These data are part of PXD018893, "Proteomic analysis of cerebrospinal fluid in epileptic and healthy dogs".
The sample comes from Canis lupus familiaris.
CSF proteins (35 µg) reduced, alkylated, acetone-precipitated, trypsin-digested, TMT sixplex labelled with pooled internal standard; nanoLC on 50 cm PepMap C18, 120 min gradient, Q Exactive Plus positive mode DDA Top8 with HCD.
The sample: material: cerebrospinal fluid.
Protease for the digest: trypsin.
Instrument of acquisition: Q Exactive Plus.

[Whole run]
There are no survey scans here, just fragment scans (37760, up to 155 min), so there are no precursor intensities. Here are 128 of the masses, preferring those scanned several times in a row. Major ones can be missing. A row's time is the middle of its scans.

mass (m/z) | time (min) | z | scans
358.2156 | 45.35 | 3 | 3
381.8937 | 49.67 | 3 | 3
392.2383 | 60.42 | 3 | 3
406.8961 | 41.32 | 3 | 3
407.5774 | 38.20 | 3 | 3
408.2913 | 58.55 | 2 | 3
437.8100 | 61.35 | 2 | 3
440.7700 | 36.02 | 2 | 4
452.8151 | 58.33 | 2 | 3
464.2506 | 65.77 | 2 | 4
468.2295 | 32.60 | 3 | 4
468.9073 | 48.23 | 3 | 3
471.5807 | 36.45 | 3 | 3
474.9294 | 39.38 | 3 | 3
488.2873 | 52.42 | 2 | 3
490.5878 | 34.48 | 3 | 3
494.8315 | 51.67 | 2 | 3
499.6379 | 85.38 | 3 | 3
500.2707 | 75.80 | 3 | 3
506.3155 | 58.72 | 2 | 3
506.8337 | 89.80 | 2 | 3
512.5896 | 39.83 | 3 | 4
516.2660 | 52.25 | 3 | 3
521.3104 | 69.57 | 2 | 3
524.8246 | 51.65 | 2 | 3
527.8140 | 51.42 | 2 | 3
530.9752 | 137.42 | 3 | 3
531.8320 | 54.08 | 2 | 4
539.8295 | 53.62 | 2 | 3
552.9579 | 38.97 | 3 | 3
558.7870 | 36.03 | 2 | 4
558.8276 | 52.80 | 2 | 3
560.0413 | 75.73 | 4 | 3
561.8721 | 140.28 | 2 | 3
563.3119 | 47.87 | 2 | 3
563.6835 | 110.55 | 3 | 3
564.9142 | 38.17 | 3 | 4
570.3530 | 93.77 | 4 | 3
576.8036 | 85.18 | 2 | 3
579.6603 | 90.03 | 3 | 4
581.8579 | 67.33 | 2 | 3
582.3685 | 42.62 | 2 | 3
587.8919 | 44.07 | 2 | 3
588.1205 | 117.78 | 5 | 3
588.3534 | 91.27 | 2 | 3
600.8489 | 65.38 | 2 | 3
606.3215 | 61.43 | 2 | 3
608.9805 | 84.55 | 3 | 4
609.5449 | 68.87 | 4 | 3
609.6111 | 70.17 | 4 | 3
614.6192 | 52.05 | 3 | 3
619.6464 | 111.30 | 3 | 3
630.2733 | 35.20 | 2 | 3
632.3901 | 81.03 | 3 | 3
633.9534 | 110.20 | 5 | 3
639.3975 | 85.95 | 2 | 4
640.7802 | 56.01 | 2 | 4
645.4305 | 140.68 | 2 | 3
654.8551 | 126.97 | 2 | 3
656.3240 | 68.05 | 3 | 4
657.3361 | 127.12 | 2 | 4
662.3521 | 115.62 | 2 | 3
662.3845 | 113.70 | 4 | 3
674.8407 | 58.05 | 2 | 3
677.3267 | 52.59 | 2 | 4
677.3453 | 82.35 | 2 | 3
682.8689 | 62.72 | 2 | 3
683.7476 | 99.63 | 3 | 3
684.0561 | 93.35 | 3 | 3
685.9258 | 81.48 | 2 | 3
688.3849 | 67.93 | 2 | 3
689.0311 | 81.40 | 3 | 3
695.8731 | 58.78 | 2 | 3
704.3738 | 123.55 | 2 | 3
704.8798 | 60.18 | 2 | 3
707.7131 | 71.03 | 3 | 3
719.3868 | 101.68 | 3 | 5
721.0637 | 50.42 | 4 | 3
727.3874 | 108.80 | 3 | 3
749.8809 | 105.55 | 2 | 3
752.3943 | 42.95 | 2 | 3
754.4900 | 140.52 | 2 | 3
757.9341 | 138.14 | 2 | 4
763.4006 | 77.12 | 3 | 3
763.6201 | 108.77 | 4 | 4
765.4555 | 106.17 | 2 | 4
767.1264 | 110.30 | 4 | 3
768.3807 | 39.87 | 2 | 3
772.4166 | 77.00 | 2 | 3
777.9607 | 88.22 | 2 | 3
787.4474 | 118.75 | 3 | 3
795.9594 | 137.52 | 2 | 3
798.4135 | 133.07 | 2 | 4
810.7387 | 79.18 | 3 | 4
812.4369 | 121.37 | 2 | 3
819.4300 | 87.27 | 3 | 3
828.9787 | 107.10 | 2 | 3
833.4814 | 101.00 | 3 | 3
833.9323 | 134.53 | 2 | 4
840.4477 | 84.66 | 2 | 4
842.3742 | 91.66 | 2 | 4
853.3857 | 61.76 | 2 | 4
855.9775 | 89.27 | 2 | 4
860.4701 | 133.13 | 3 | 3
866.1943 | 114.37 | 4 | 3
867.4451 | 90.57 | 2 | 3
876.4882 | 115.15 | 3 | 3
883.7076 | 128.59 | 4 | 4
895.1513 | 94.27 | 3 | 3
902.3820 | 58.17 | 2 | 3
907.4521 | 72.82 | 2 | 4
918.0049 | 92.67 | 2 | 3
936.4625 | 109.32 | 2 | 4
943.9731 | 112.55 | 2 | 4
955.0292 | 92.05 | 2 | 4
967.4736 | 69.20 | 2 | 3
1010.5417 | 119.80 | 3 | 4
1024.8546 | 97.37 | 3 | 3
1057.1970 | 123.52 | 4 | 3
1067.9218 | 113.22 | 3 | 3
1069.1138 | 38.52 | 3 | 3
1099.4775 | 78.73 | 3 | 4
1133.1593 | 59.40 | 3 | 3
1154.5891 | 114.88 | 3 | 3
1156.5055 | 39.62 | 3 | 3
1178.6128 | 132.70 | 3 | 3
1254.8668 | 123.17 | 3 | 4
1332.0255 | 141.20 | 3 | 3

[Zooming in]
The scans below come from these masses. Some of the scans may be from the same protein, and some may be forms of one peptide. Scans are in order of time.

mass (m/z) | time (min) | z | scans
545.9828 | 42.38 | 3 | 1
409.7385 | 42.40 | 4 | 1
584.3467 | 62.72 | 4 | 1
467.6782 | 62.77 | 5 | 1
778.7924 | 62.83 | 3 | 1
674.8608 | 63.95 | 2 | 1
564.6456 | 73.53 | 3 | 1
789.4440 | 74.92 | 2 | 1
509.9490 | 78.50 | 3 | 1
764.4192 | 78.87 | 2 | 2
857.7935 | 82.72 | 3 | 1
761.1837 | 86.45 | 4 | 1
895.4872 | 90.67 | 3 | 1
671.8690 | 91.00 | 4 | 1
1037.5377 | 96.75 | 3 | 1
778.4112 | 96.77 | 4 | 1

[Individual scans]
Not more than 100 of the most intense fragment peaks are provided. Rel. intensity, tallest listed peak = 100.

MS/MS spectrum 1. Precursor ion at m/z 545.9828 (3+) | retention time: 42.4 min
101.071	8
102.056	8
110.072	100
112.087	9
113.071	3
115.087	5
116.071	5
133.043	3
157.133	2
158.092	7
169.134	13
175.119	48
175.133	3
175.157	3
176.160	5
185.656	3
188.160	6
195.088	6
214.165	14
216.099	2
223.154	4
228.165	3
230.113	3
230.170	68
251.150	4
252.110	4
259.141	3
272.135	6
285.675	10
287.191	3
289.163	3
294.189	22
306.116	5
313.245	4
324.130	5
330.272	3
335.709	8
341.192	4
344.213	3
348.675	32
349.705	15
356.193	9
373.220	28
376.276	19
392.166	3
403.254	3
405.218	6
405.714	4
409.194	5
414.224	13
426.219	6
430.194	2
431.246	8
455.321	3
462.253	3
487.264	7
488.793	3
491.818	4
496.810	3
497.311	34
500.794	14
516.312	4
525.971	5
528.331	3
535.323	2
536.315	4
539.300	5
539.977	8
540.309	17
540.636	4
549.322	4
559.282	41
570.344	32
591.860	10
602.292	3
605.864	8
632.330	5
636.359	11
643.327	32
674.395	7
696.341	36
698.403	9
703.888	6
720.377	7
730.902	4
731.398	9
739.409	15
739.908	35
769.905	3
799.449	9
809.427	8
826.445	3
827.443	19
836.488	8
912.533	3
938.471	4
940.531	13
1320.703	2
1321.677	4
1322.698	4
Plausible peptides:
  (+229.16)-GGSPDK(+229.16)PLHNR: 0.99
Source protein: Secretogranin-3 (SCG3, A0A8C0TMW7)
Explained peaks: 110.072 imm(H) | 112.087 imm(R-NH3) | 158.092 y1-NH3 | 175.119 y1 | 230.170 cleaved tag | 272.135 y2-NH3 | 287.191 b1 | 289.163 y2 | 344.213 b2 | 403.254 a3 | 409.194 y3-NH3 | 426.219 y3 | 431.246 b3 | 488.793 y6-NH3^2 | 497.311 y6^2 | 500.794 b6^2 | 539.300 y4 | 539.977 parent-H2O^3 | 540.309 parent-NH3^3 | 549.322 b7^2 | 570.344 internal PDK(+229.16) | 605.864 b8^2 | 636.359 y5 | 643.327 b5 | 674.395 b9^2

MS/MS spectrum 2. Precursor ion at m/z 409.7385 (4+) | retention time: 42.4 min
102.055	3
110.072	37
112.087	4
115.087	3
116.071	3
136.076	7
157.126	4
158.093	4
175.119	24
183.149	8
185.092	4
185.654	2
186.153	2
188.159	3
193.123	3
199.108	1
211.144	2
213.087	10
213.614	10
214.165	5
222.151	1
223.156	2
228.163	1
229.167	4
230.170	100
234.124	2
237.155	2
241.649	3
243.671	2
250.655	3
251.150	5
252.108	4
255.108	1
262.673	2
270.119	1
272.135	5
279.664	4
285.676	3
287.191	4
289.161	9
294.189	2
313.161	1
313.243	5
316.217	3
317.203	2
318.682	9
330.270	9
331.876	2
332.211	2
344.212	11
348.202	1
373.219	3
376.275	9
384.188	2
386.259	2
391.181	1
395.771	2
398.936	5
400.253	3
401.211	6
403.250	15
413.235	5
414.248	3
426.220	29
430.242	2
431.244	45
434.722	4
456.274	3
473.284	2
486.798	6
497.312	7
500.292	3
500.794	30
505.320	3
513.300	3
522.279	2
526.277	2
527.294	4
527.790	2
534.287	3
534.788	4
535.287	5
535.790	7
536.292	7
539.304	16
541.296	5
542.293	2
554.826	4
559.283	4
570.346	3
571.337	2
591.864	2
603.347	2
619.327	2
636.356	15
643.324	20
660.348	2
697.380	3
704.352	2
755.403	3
The same neutral mass as scan 1, at another charge and at about the same time. Shared peaks include scan 1's b5, b6^2, y1, y2, y3, y4, y5 and y6^2.
Plausible peptides:
  (+229.16)-GGSPDK(+229.16)PLHNR: 0.99
Source protein: Secretogranin-3 (SCG3, A0A8C0TMW7)
Explained peaks: 110.072 imm(H) | 112.087 imm(R-NH3) | 158.093 y1-NH3 | 175.119 y1 | 183.149 internal PL-CO | 185.092 internal SP | 211.144 internal PL | 213.087 internal PD | 213.614 y3^2 | 223.156 internal LH-CO | 230.170 cleaved tag | 251.150 internal LH | 252.108 internal HN | 272.135 y2-NH3 | 287.191 b1 | 289.161 y2 | 316.217 a2 | 318.682 y5^2 | 331.876 y6^3 | 332.211 y6^3 iso1 | 344.212 b2 | 348.202 internal PLH | 403.250 a3 | 413.235 b3-H2O | 426.220 y3 | 431.244 b3 | 497.312 y6^2 | 500.794 b6^2 | 522.279 y4-NH3 | 539.304 y4 | 554.826 y7^2 | 570.346 internal PDK(+229.16) | 603.347 y8^2 | 619.327 y5-NH3 | 636.356 y5 | 643.324 b5

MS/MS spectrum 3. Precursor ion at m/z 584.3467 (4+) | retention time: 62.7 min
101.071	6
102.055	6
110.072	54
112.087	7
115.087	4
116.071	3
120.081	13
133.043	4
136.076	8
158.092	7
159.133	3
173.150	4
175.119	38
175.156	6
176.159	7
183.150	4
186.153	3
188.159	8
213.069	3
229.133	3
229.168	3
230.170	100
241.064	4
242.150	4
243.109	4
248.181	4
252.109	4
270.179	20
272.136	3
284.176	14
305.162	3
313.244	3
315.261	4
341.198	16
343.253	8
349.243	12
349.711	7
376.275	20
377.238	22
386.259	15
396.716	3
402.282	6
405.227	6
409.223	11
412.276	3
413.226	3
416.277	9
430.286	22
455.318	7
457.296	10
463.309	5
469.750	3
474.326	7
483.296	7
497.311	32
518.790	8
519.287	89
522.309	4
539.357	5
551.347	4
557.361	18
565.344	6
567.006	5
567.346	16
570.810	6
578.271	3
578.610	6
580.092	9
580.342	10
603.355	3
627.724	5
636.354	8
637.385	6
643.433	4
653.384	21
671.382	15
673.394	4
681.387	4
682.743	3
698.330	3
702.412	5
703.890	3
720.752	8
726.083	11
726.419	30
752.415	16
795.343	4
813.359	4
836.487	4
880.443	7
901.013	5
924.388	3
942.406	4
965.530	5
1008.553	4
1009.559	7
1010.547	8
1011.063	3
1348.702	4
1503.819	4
Compared with scan 1, this peptide measures about 698.43 Da heavier. The peaks in common include that scan's y1, y5 and y6^2.
Plausible peptides:
  (+229.16)-FPK(+229.16)PGGSPDK(+229.16)PLHNR: 0.99
Source protein: Secretogranin-3 (SCG3, A0A8C0TMW7)
Explained peaks: 110.072 imm(H) | 112.087 imm(R-NH3) | 120.081 imm(F) | 158.092 y1-NH3 | 175.119 y1 | 230.170 cleaved tag | 272.136 y2-NH3 | 349.243 a1 | 377.238 b1 | 416.277 b3^2 | 497.311 y6^2 | 565.344 b7^2 | 567.006 b10^3 | 580.092 parent-NH3^4 | 580.342 parent-NH3^4 iso1 | 603.355 y8^2 | 636.354 y5 | 653.384 y14^3 | 671.382 b9^2 | 682.743 b13^3 | 703.890 y11^2 | 720.752 b14^3 | 752.415 y12^2 | 1503.819 y12

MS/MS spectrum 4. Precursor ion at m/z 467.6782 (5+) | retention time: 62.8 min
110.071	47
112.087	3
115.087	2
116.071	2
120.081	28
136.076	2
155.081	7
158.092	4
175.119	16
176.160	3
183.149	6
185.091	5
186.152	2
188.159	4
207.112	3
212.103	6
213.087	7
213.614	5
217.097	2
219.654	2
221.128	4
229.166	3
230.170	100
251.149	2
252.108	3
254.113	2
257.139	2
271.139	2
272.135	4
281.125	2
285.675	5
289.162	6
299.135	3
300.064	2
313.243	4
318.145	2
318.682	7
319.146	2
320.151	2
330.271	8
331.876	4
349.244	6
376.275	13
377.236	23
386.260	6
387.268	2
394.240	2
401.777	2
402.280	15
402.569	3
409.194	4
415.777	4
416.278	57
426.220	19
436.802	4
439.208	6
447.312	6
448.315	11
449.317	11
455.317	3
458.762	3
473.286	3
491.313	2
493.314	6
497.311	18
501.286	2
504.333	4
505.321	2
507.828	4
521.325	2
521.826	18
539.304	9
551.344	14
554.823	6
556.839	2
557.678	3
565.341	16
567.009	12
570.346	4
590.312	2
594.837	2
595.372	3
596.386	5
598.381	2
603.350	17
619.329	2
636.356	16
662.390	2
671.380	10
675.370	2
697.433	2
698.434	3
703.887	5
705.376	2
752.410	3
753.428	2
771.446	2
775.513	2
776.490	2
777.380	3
The same neutral mass as scan 3, in a different charge state and at about the same time. The peaks in common include scan 3's b9^2, b10^3, y1, y5, y6^2, y8^2, y11^2 and y12^2.
Plausible peptides:
  (+229.16)-FPK(+229.16)PGGSPDK(+229.16)PLHNR: 0.99
Source protein: Secretogranin-3 (SCG3, A0A8C0TMW7)
Explained peaks: 110.071 imm(H) | 112.087 imm(R-NH3) | 120.081 imm(F) | 155.081 internal PG | 158.092 y1-NH3 | 175.119 y1 | 185.091 internal SP | 212.103 internal PGG | 213.087 internal PD | 213.614 y3^2 | 230.170 cleaved tag | 251.149 internal LH | 252.108 internal HN | 272.135 y2-NH3 | 289.162 y2 | 299.135 internal PGGS | 318.682 y5^2 | 331.876 y6^3 | 349.244 a1 | 377.236 b1 | 402.569 y8^3 | 409.194 y3-NH3 | 416.278 b3^2 | 426.220 y3 | 455.317 internal PK(+229.16) | 493.314 b5^2 | 497.311 y6^2 | 521.826 b6^2 | 539.304 y4 | 554.823 y7^2 | 565.341 b7^2 | 567.009 b10^3 | 570.346 internal PDK(+229.16) | 594.837 y8-NH3^2 | 603.350 y8^2 | 619.329 y5-NH3 | 636.356 y5 | 671.380 b9^2 | 703.887 y11^2 | 752.410 y12^2

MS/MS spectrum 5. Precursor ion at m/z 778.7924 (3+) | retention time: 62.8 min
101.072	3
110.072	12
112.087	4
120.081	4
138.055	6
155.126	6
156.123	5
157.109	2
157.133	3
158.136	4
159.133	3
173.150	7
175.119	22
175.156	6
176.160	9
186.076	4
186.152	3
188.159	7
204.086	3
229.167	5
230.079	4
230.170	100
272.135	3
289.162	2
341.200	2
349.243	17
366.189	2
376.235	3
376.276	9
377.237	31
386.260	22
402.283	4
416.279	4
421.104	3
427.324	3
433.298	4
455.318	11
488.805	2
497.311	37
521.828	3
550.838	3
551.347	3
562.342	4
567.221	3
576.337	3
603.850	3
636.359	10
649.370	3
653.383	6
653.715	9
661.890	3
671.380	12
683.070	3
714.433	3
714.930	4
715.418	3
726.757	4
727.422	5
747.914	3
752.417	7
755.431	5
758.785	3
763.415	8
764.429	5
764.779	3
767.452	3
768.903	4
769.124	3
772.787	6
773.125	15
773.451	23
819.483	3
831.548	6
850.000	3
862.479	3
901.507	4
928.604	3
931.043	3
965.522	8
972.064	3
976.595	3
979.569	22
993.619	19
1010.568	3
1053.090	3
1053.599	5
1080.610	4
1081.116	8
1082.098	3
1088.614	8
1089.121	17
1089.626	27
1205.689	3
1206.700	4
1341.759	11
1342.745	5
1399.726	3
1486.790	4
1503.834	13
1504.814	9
Same neutral mass as scan 4, at another charge and at about the same time. Recurring here: that scan's b3^2, b6^2, b9^2, y1, y2, y5, y6^2 and y12^2.
Plausible peptides:
  (+229.16)-FPK(+229.16)PGGSPDK(+229.16)PLHNR: 0.99
Source protein: Secretogranin-3 (SCG3, A0A8C0TMW7)
Explained peaks: 110.072 imm(H) | 112.087 imm(R-NH3) | 120.081 imm(F) | 157.109 y1-H2O | 175.119 y1 | 230.170 cleaved tag | 272.135 y2-NH3 | 289.162 y2 | 349.243 a1 | 377.237 b1 | 416.279 b3^2 | 488.805 y6-NH3^2 | 497.311 y6^2 | 521.828 b6^2 | 636.359 y5 | 653.383 y14^3 | 653.715 y14^3 iso1 | 671.380 b9^2 | 752.417 y12^2 | 772.787 parent-H2O^3 | 773.125 parent-NH3^3 | 831.548 b3 | 850.000 b10^2 | 928.604 b4 | 931.043 y13^2 | 976.595 y6-NH3 | 979.569 y14^2 | 993.619 y6 | 1205.689 y8 | 1206.700 y8 iso1 | 1341.759 b9 | 1486.790 y12-NH3 | 1503.834 y12

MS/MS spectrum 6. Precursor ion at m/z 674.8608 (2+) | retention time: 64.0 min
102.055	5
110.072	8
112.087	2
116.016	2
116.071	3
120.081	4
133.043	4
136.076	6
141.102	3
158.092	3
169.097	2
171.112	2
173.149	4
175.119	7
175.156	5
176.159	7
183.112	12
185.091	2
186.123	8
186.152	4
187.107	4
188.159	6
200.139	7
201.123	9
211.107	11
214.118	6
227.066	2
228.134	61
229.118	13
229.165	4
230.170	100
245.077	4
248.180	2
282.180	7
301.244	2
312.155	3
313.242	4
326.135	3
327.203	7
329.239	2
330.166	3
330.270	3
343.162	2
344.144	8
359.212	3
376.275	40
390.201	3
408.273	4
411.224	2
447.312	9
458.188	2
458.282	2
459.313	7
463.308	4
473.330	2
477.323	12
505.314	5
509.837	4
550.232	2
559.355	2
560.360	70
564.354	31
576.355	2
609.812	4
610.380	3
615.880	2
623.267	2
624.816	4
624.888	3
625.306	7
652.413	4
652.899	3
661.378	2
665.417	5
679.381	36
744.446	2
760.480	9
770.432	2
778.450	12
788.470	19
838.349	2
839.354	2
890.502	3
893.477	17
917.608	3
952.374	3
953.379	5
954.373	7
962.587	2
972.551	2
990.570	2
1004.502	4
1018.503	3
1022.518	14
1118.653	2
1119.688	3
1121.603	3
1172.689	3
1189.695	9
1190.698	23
Plausible peptides:
  LNVEDVDSTK(+229.16): 0.99
Source protein: Secretogranin-3 (SCG3, A0A8C0TMW7)
Explained peaks: 102.055 imm(E) | 200.139 a2 | 211.107 b2-NH3 | 228.134 b2 | 230.170 cleaved tag | 326.135 internal VED-H2O | 327.203 b3 | 343.162 internal NVE | 344.144 internal VED | 376.275 y1 | 458.188 internal NVED | 459.313 y2-H2O | 477.323 y2 | 564.354 y3 | 679.381 y4 | 778.450 y5 | 893.477 y6 | 1004.502 y7-H2O | 1022.518 y7

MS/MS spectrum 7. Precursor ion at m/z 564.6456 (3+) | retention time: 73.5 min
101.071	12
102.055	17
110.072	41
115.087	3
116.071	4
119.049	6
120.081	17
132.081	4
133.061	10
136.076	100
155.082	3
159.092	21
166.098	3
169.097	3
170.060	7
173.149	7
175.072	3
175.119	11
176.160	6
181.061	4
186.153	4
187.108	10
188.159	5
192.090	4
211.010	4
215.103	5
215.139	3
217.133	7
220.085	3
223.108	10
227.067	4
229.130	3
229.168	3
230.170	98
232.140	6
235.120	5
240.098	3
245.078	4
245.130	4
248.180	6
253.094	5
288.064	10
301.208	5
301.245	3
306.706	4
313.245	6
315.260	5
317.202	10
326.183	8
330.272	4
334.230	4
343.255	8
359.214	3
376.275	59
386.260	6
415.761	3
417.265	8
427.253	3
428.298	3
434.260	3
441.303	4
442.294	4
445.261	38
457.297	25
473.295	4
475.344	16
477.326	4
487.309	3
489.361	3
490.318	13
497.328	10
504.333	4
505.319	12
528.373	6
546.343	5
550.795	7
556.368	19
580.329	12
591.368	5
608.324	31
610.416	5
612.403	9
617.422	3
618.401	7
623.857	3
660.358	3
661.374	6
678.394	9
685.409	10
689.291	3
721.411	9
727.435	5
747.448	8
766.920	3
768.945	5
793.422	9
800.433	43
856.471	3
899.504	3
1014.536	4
Plausible peptides:
  (+229.16)-LNVEDVDSTK(+229.16)N: 0.99
Source protein: Secretogranin-3 (SCG3, A0A8C0TMW7)
Explained peaks: 102.055 imm(E) | 133.061 y1 | 230.170 cleaved tag | 315.260 a1 | 343.255 b1 | 457.297 b2 | 473.295 y2-NH3 | 490.318 y2 | 528.373 a3 | 556.368 b3 | 591.368 y3 | 661.374 y4-NH3 | 678.394 y4 | 685.409 b4 | 793.422 y5 | 800.433 b5 | 899.504 b6 | 1014.536 b7

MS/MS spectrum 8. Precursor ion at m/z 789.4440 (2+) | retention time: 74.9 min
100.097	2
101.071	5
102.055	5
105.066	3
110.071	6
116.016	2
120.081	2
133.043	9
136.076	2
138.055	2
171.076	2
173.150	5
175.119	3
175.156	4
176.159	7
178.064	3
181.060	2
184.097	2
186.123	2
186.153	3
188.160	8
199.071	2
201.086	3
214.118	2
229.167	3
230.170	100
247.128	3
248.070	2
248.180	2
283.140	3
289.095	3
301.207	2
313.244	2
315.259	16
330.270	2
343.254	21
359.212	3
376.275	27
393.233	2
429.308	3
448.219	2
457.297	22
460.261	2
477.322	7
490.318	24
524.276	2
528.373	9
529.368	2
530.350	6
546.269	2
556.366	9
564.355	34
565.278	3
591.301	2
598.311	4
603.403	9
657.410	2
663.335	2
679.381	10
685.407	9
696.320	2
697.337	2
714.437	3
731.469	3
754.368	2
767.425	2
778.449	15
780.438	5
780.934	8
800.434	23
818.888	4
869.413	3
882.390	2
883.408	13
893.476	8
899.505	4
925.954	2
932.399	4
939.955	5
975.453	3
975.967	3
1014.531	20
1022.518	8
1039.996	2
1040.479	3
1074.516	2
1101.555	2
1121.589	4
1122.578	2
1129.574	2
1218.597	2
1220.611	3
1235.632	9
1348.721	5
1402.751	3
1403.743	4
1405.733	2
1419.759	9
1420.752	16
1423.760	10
Relative to scan 6, the neutral mass is about 229.17 Da heavier. Recurring here: that scan's y1, y2, y3, y4, y5, y6 and y7. Moved by the same mass: that scan's b2 to 457.297, b3 to 556.366.
Plausible peptides:
  (+229.16)-LNVEDVDSTK(+229.16): 0.99
Source protein: Secretogranin-3 (SCG3, A0A8C0TMW7)
Explained peaks: 102.055 imm(E) | 186.123 internal NV-CO | 214.118 internal NV | 230.170 cleaved tag | 315.259 a1 | 343.254 b1 | 376.275 y1 | 457.297 b2 | 477.322 y2 | 528.373 a3 | 556.366 b3 | 564.355 y3 | 657.410 a4 | 679.381 y4 | 685.407 b4 | 778.449 y5 | 780.438 parent-H2O^2 | 780.934 parent-NH3^2 | 800.434 b5 | 893.476 y6 | 899.505 b6 | 1014.531 b7 | 1022.518 y7 | 1101.555 b8 | 1121.589 y8 | 1218.597 y9-NH3 | 1235.632 y9

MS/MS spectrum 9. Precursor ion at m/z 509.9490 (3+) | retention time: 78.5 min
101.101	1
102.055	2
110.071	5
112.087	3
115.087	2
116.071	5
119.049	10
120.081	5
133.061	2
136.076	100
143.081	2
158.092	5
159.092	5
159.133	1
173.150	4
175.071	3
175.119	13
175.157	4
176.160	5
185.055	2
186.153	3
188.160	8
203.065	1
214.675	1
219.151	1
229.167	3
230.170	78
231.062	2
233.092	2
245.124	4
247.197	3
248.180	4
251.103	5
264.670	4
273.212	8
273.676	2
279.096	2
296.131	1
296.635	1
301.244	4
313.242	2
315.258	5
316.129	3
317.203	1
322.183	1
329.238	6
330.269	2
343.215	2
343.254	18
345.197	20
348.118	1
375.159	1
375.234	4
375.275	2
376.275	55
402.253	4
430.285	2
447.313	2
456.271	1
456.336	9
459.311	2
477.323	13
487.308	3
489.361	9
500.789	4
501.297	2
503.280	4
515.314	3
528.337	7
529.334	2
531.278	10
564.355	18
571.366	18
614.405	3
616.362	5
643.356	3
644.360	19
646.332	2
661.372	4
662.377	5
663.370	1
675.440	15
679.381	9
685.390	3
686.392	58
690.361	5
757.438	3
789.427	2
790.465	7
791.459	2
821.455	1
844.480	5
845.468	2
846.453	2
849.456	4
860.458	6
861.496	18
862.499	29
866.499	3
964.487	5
Plausible peptides:
  (+229.16)-LIDDYDSTK(+229.16): 0.99
Source protein: Secretogranin-3 (SCG3, A0A8C0TMW7)
Explained peaks: 136.076 imm(Y) | 175.071 internal DS-CO | 185.055 internal DS-H2O | 203.065 internal DS | 230.170 cleaved tag | 231.062 internal DD | 251.103 internal DY-CO | 273.676 y3-H2O^2 | 279.096 internal DY | 315.258 a1 | 343.254 b1 | 376.275 y1 | 456.336 b2 | 459.311 y2-H2O | 477.323 y2 | 564.355 y3 | 571.366 b3 | 661.372 y4-H2O | 679.381 y4 | 686.392 b4 | 821.455 a5 | 849.456 b5 | 964.487 b6

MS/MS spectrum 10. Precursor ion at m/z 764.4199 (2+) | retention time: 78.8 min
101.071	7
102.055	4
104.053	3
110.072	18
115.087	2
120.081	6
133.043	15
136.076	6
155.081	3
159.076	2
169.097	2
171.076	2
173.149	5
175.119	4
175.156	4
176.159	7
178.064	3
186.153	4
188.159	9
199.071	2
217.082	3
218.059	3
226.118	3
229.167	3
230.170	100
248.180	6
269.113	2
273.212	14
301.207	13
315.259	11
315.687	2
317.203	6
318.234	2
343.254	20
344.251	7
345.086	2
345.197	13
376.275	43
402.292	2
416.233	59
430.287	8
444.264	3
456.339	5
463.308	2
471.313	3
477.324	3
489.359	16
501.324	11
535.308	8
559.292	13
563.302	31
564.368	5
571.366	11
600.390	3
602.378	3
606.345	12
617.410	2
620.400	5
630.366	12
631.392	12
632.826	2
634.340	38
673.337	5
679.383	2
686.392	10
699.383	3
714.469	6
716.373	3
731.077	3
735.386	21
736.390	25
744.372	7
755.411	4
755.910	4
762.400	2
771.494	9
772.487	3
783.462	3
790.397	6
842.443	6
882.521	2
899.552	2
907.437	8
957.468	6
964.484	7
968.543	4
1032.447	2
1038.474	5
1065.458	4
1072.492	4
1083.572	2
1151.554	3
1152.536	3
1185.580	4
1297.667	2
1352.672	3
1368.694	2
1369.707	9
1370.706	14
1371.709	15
The same neutral mass as scan 9, in a different charge state and at about the same time. Shared peaks include that scan's b1, b2, b3, b4, b6, y1, y2 and y4.
Plausible peptides:
  (+229.16)-LIDDYDSTK(+229.16): 0.98
Source protein: Secretogranin-3 (SCG3, A0A8C0TMW7)
Explained peaks: 136.076 imm(Y) | 230.170 cleaved tag | 315.259 a1 | 343.254 b1 | 376.275 y1 | 456.339 b2 | 477.324 y2 | 571.366 b3 | 679.383 y4 | 686.392 b4 | 755.411 parent-H2O^2 | 755.910 parent-NH3^2 | 842.443 y5 | 957.468 y6 | 964.484 b6 | 1072.492 y7 | 1185.580 y8
Probable second peptide in the scan: (+229.16)-DVDNAYMIK(+229.16) (2+), giving 444.264 b2 | 489.359 y2 | 559.292 b3 | 620.400 y3 | 673.337 b4 | 744.372 b5 | 783.462 y4 | 907.437 b6 | 968.543 y6 | 1038.474 b7 | 1083.572 y7 | 1151.554 b8

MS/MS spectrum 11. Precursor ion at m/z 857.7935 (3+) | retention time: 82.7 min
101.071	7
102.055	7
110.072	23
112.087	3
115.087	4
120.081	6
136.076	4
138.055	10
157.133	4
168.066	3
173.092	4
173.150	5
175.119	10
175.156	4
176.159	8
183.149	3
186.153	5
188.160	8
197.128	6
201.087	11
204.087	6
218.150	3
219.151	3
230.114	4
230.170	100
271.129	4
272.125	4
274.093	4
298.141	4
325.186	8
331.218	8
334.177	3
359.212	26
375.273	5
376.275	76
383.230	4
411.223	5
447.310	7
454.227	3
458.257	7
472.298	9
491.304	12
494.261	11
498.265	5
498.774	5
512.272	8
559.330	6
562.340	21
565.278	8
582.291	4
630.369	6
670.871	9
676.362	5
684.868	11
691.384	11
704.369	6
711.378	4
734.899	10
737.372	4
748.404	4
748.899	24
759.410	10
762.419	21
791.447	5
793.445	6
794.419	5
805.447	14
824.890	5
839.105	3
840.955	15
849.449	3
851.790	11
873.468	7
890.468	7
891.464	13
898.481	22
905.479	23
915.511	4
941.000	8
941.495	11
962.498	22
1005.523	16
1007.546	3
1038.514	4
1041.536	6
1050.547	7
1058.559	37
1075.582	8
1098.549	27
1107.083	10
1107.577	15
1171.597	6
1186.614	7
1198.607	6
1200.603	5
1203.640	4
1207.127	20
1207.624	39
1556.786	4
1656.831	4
Plausible peptides:
  (+229.16)-ELSAERPLNEQIAEAEADK(+229.16): 0.99
Source protein: Secretogranin-3 (SCG3, A0A8C0TMW7)
Explained peaks: 101.071 imm(Q) | 102.055 imm(E) | 112.087 imm(R-NH3) | 173.092 internal AE-CO | 201.087 internal AE | 230.170 cleaved tag | 272.125 internal AEA | 325.186 internal PLN | 331.218 a1 | 359.212 b1 | 376.275 y1 | 454.227 internal PLNE | 458.257 b6^2 | 472.298 b2 | 491.304 y2 | 498.265 b7-NH3^2 | 559.330 b3 | 562.340 y3 | 582.291 internal PLNEQ | 630.369 b4 | 676.362 b10-NH3^2 | 684.868 b10^2 | 691.384 y4 | 748.899 b11^2 | 759.410 b5 | 762.419 y5 | 805.447 b12^2 | 840.955 b13^2 | 851.790 parent-H2O^3 | 891.464 y6 | 898.481 b6-NH3 | 905.479 b14^2 | 915.511 b6 | 941.000 b15^2 | 941.495 b15^2 iso1 | 962.498 y7 | 1005.523 b16^2 | 1041.536 y17-H2O^2 | 1050.547 y17^2 | 1058.559 y8-NH3 | 1075.582 y8 | 1098.549 b18^2 | 1107.083 y18^2 | 1107.577 y18^2 iso1 | 1186.614 y9-NH3 | 1203.640 y9

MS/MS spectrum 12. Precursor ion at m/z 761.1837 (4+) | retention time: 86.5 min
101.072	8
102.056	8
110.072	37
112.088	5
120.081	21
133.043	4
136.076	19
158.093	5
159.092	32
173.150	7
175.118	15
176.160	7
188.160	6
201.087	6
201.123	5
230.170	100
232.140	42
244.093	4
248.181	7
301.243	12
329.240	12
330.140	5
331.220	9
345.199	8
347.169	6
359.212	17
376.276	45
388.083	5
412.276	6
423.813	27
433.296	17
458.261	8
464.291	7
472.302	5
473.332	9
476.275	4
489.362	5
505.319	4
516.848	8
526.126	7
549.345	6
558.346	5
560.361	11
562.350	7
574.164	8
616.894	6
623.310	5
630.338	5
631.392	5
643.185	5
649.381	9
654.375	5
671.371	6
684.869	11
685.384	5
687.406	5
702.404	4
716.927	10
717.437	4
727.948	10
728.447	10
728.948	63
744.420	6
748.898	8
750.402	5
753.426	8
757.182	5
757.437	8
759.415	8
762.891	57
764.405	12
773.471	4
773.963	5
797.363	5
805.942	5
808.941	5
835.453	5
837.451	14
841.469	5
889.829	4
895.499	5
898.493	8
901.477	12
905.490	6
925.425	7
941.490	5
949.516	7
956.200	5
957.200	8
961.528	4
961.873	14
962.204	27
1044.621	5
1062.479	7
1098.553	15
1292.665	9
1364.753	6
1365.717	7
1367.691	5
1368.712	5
Against scan 11, this peptide measures about 470.35 Da heavier. The peaks in common include scan 11's b2, b5, b6^2, b10^2, b11^2, b14^2, b18^2 and y1.
Plausible peptides:
  (+229.16)-ELSAERPLNEQIAEAEADK(+229.16)IK(+229.16): 0.99
Source protein: Secretogranin-3 (SCG3, A0A8C0TMW7)
Explained peaks: 101.072 imm(Q) | 102.056 imm(E) | 112.088 imm(R-NH3) | 230.170 cleaved tag | 331.220 a1 | 359.212 b1 | 376.276 y1 | 423.813 y3^2 | 458.261 b6^2 | 472.302 b2 | 489.362 y2 | 516.848 y5^2 | 616.894 y7^2 | 684.869 b10^2 | 716.927 y9^2 | 748.898 b11^2 | 759.415 b5 | 773.471 y10^2 | 898.493 b6-NH3 | 905.490 b14^2 | 1098.553 b18^2 | 1368.712 b10

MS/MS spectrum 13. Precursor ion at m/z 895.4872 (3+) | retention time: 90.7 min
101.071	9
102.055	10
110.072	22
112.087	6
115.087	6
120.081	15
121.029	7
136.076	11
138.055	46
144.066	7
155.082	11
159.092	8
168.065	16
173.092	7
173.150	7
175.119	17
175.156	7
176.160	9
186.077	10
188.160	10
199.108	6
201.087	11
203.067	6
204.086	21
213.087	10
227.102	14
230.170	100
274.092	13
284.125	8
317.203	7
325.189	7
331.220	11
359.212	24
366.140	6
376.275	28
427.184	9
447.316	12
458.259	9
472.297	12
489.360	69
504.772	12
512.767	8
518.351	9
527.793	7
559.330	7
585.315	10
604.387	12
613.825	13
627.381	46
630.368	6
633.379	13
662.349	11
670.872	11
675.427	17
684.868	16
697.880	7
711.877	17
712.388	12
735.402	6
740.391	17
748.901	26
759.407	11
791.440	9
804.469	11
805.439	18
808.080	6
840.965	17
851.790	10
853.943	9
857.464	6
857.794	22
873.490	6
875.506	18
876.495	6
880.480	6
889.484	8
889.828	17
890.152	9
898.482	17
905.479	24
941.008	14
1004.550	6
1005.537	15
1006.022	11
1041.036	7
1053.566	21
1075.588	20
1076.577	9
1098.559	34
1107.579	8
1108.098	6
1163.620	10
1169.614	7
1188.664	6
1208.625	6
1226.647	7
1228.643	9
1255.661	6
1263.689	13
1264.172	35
Compared with scan 11, the neutral mass is about 113.08 Da heavier. The peaks in common include that scan's b10^2, b11^2, b12^2, b13^2, b14^2, b15^2, b16^2 and b18^2. Shifted by that mass: that scan's y1 to 489.360 (y2 here), y2 to 604.387 (y3 here), y3 to 675.427 (y4 here), y4 to 804.469 (y5 here), y5 to 875.506 (y6 here).
Plausible peptides:
  (+229.16)-ELSAERPLNEQIAEAEADK(+229.16)I: 0.99
Source protein: Secretogranin-3 (SCG3, A0A8C0TMW7)
Explained peaks: 101.071 imm(Q) | 102.055 imm(E) | 112.087 imm(R-NH3) | 230.170 cleaved tag | 325.189 internal PLN | 331.220 a1 | 359.212 b1 | 458.259 b6^2 | 472.297 b2 | 489.360 y2 | 559.330 b3 | 604.387 y3 | 630.368 b4 | 675.427 y4 | 684.868 b10^2 | 740.391 b11-NH3^2 | 748.901 b11^2 | 759.407 b5 | 804.469 y5 | 805.439 b12^2 | 840.965 b13^2 | 875.506 y6 | 889.484 parent-H2O^3 | 889.828 parent-NH3^3 | 898.482 b6-NH3 | 905.479 b14^2 | 941.008 b15^2 | 1004.550 y7 | 1005.537 b16^2 | 1041.036 b17^2 | 1075.588 y8 | 1098.559 b18^2 | 1163.620 y19^2 | 1188.664 y9

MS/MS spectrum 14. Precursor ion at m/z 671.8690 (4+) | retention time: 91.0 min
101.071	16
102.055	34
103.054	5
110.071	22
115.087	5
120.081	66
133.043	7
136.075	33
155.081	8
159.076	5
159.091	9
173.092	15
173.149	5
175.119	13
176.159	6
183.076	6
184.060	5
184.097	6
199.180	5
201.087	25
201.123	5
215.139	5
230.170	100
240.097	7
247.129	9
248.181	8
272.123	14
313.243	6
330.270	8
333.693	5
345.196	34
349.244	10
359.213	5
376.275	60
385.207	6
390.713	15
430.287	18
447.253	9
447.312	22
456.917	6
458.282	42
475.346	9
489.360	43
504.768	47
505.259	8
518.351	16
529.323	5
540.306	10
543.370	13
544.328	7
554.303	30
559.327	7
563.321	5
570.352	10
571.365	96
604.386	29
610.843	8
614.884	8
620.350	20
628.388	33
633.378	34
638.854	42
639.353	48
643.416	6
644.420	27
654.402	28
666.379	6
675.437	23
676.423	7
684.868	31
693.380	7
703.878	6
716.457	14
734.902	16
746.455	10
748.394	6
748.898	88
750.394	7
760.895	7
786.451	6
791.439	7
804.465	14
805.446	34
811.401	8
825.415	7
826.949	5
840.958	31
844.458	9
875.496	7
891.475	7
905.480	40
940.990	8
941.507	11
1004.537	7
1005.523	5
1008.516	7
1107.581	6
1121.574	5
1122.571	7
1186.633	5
The same neutral mass as scan 13, in a different charge state and at about the same time. The peaks in common include scan 13's b14^2, b15^2, b16^2, y2, y3, y5, y6 and y7.
Plausible peptides:
  (+229.16)-ELSAERPLNEQIAEAEADK(+229.16)I: 0.99
Source protein: Secretogranin-3 (SCG3, A0A8C0TMW7)
Explained peaks: 101.071 imm(Q) | 102.055 imm(E) | 230.170 cleaved tag | 272.123 internal AEA | 359.213 b1 | 385.207 internal IAEA | 489.360 y2 | 544.328 internal ADK(+229.16) | 559.327 b3 | 563.321 b8^2 | 604.386 y3 | 620.350 b9^2 | 684.868 b10^2 | 748.898 b11^2 | 786.451 y5-H2O | 804.465 y5 | 805.446 b12^2 | 840.958 b13^2 | 875.496 y6 | 905.480 b14^2 | 940.990 b15^2 | 1004.537 y7 | 1005.523 b16^2

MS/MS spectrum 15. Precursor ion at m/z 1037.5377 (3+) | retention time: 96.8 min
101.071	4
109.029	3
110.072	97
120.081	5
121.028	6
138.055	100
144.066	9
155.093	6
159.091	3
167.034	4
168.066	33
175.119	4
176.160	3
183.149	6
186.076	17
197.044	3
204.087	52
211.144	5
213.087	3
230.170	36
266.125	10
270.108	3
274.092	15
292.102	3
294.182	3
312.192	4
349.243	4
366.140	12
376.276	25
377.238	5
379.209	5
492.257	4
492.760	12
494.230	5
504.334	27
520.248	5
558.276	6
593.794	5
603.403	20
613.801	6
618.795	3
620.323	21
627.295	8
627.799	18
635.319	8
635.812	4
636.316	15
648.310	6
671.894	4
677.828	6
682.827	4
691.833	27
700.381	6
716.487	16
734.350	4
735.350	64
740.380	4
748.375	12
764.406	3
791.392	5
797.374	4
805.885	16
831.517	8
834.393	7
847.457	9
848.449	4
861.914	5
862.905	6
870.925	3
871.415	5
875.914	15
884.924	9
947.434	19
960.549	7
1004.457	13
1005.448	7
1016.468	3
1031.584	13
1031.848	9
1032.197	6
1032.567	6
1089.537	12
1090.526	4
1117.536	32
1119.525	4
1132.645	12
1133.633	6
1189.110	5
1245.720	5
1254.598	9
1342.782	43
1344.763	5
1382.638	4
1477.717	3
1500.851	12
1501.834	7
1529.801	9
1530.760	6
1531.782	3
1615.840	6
Plausible peptides:
  (+229.16)-FQDDPDGLHQLDGTPLTAEDIVQK(+229.16): 0.99
Source protein: Secretogranin-3 (SCG3, A0A8C0TMW7)
Explained peaks: 101.071 imm(Q) | 110.072 imm(H) | 120.081 imm(F) | 183.149 internal PL-CO | 211.144 internal PL | 213.087 internal DP | 230.170 cleaved tag | 266.125 internal HQ | 270.108 internal PDG | 294.182 internal TPL-H2O | 312.192 internal TPL | 349.243 a1 | 376.276 y1 | 377.238 b1 | 379.209 internal LHQ | 504.334 y2 | 520.248 internal PDGLH | 603.403 y3 | 618.795 b9-H2O^2 | 620.323 b3 | 627.295 internal PLTAED | 627.799 b9^2 | 648.310 internal PDGLHQ | 671.894 y10^2 | 682.827 b10-H2O^2 | 691.833 b10^2 | 716.487 y4 | 735.350 b4 | 748.375 b11^2 | 797.374 b12-NH3^2 | 805.885 b12^2 | 831.517 y5 | 834.393 b13^2 | 875.914 b14-H2O^2 | 884.924 b14^2 | 947.434 b6 | 960.549 y6 | 1004.457 b7 | 1031.584 y7 | 1031.848 parent-NH3^3 | 1089.537 a8 | 1117.536 b8 | 1132.645 y8 | 1245.720 y9 | 1254.598 b9 | 1342.782 y10 | 1382.638 b10 | 1477.717 b11-H2O | 1500.851 y12

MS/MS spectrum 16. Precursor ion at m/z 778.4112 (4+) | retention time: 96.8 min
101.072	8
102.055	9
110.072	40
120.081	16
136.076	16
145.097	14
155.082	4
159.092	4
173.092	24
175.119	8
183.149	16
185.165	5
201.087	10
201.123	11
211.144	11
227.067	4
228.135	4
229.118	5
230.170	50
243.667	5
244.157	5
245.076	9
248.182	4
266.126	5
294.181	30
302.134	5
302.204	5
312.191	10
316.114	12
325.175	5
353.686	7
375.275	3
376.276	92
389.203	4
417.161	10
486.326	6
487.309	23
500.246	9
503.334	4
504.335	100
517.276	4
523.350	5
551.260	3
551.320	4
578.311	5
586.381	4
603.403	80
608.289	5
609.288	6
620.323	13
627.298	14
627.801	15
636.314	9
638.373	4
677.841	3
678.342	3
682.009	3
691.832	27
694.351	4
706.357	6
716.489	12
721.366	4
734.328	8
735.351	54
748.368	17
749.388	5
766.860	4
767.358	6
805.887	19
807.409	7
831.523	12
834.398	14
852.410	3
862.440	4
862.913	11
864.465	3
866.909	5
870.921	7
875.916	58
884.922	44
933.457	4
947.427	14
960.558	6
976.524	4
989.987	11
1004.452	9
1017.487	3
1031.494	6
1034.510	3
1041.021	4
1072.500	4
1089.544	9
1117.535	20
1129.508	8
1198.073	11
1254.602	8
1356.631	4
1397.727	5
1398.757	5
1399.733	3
The same neutral mass as scan 15, at another charge and at about the same time. Recurring here: scan 15's b13^2, b14^2, y1, y2, y3, y4, y5 and y6.
Plausible peptides:
  (+229.16)-FQDDPDGLHQLDGTPLTAEDIVQK(+229.16): 0.90
Source protein: Secretogranin-3 (SCG3, A0A8C0TMW7)
Explained peaks: 101.072 imm(Q) | 102.055 imm(E) | 110.072 imm(H) | 120.081 imm(F) | 145.097 internal TA-CO | 155.082 internal TA-H2O | 173.092 internal TA | 183.149 internal PL-CO | 201.087 internal AE | 201.123 internal LD-CO | 211.144 internal PL | 227.067 internal ED-H2O | 228.135 internal VQ | 229.118 internal LD | 230.170 cleaved tag | 244.157 y2-NH3^2 | 245.076 internal ED | 266.126 internal HQ | 294.181 internal TPL-H2O | 302.134 internal TAE | 302.204 y3^2 | 312.191 internal TPL | 316.114 internal AED | 376.276 y1 | 417.161 internal TAED | 486.326 y2-H2O | 487.309 y2-NH3 | 504.335 y2 | 586.381 y3-NH3 | 603.403 y3 | 620.323 b3 | 627.298 internal PLTAED | 627.801 b9^2 | 691.832 b10^2 | 716.489 y4 | 735.351 b4 | 748.368 b11^2 | 805.887 b12^2 | 831.523 y5 | 834.398 b13^2 | 875.916 b14-H2O^2 | 884.922 b14^2 | 933.457 b15^2 | 947.427 b6 | 960.558 y6 | 989.987 b16^2 | 1004.452 b7 | 1089.544 a8 | 1117.535 b8 | 1198.073 b20^2 | 1254.602 b9

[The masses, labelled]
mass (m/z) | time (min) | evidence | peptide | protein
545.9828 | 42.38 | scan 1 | (+229.16)-GGSPDK(+229.16)PLHNR | SCG3
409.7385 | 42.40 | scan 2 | (+229.16)-GGSPDK(+229.16)PLHNR | SCG3
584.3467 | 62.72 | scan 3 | (+229.16)-FPK(+229.16)PGGSPDK(+229.16)PLHNR | SCG3
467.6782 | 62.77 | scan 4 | (+229.16)-FPK(+229.16)PGGSPDK(+229.16)PLHNR | SCG3
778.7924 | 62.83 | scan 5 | (+229.16)-FPK(+229.16)PGGSPDK(+229.16)PLHNR | SCG3
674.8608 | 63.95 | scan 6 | LNVEDVDSTK(+229.16) | SCG3
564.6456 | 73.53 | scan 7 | (+229.16)-LNVEDVDSTK(+229.16)N | SCG3
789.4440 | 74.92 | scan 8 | (+229.16)-LNVEDVDSTK(+229.16) | SCG3
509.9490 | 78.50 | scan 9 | (+229.16)-LIDDYDSTK(+229.16) | SCG3
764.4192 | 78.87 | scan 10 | (+229.16)-LIDDYDSTK(+229.16) | SCG3
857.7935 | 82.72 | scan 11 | (+229.16)-ELSAERPLNEQIAEAEADK(+229.16) | SCG3
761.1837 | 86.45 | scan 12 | (+229.16)-ELSAERPLNEQIAEAEADK(+229.16)IK(+229.16) | SCG3
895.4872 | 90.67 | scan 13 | (+229.16)-ELSAERPLNEQIAEAEADK(+229.16)I | SCG3
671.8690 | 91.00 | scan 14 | (+229.16)-ELSAERPLNEQIAEAEADK(+229.16)I | SCG3
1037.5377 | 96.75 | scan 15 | (+229.16)-FQDDPDGLHQLDGTPLTAEDIVQK(+229.16) | SCG3
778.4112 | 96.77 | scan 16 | (+229.16)-FQDDPDGLHQLDGTPLTAEDIVQK(+229.16) | SCG3

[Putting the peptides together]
- Scans 1, 2, 3, 4, 5, 6, 7, 8, 9, 10, 11, 12, 13, 14, 15 and 16: 9 peptides of Secretogranin-3 (SCG3, A0A8C0TMW7). These scans cover residues 138-173, 221-231, 234-242 and 249-272 of its 584 residues.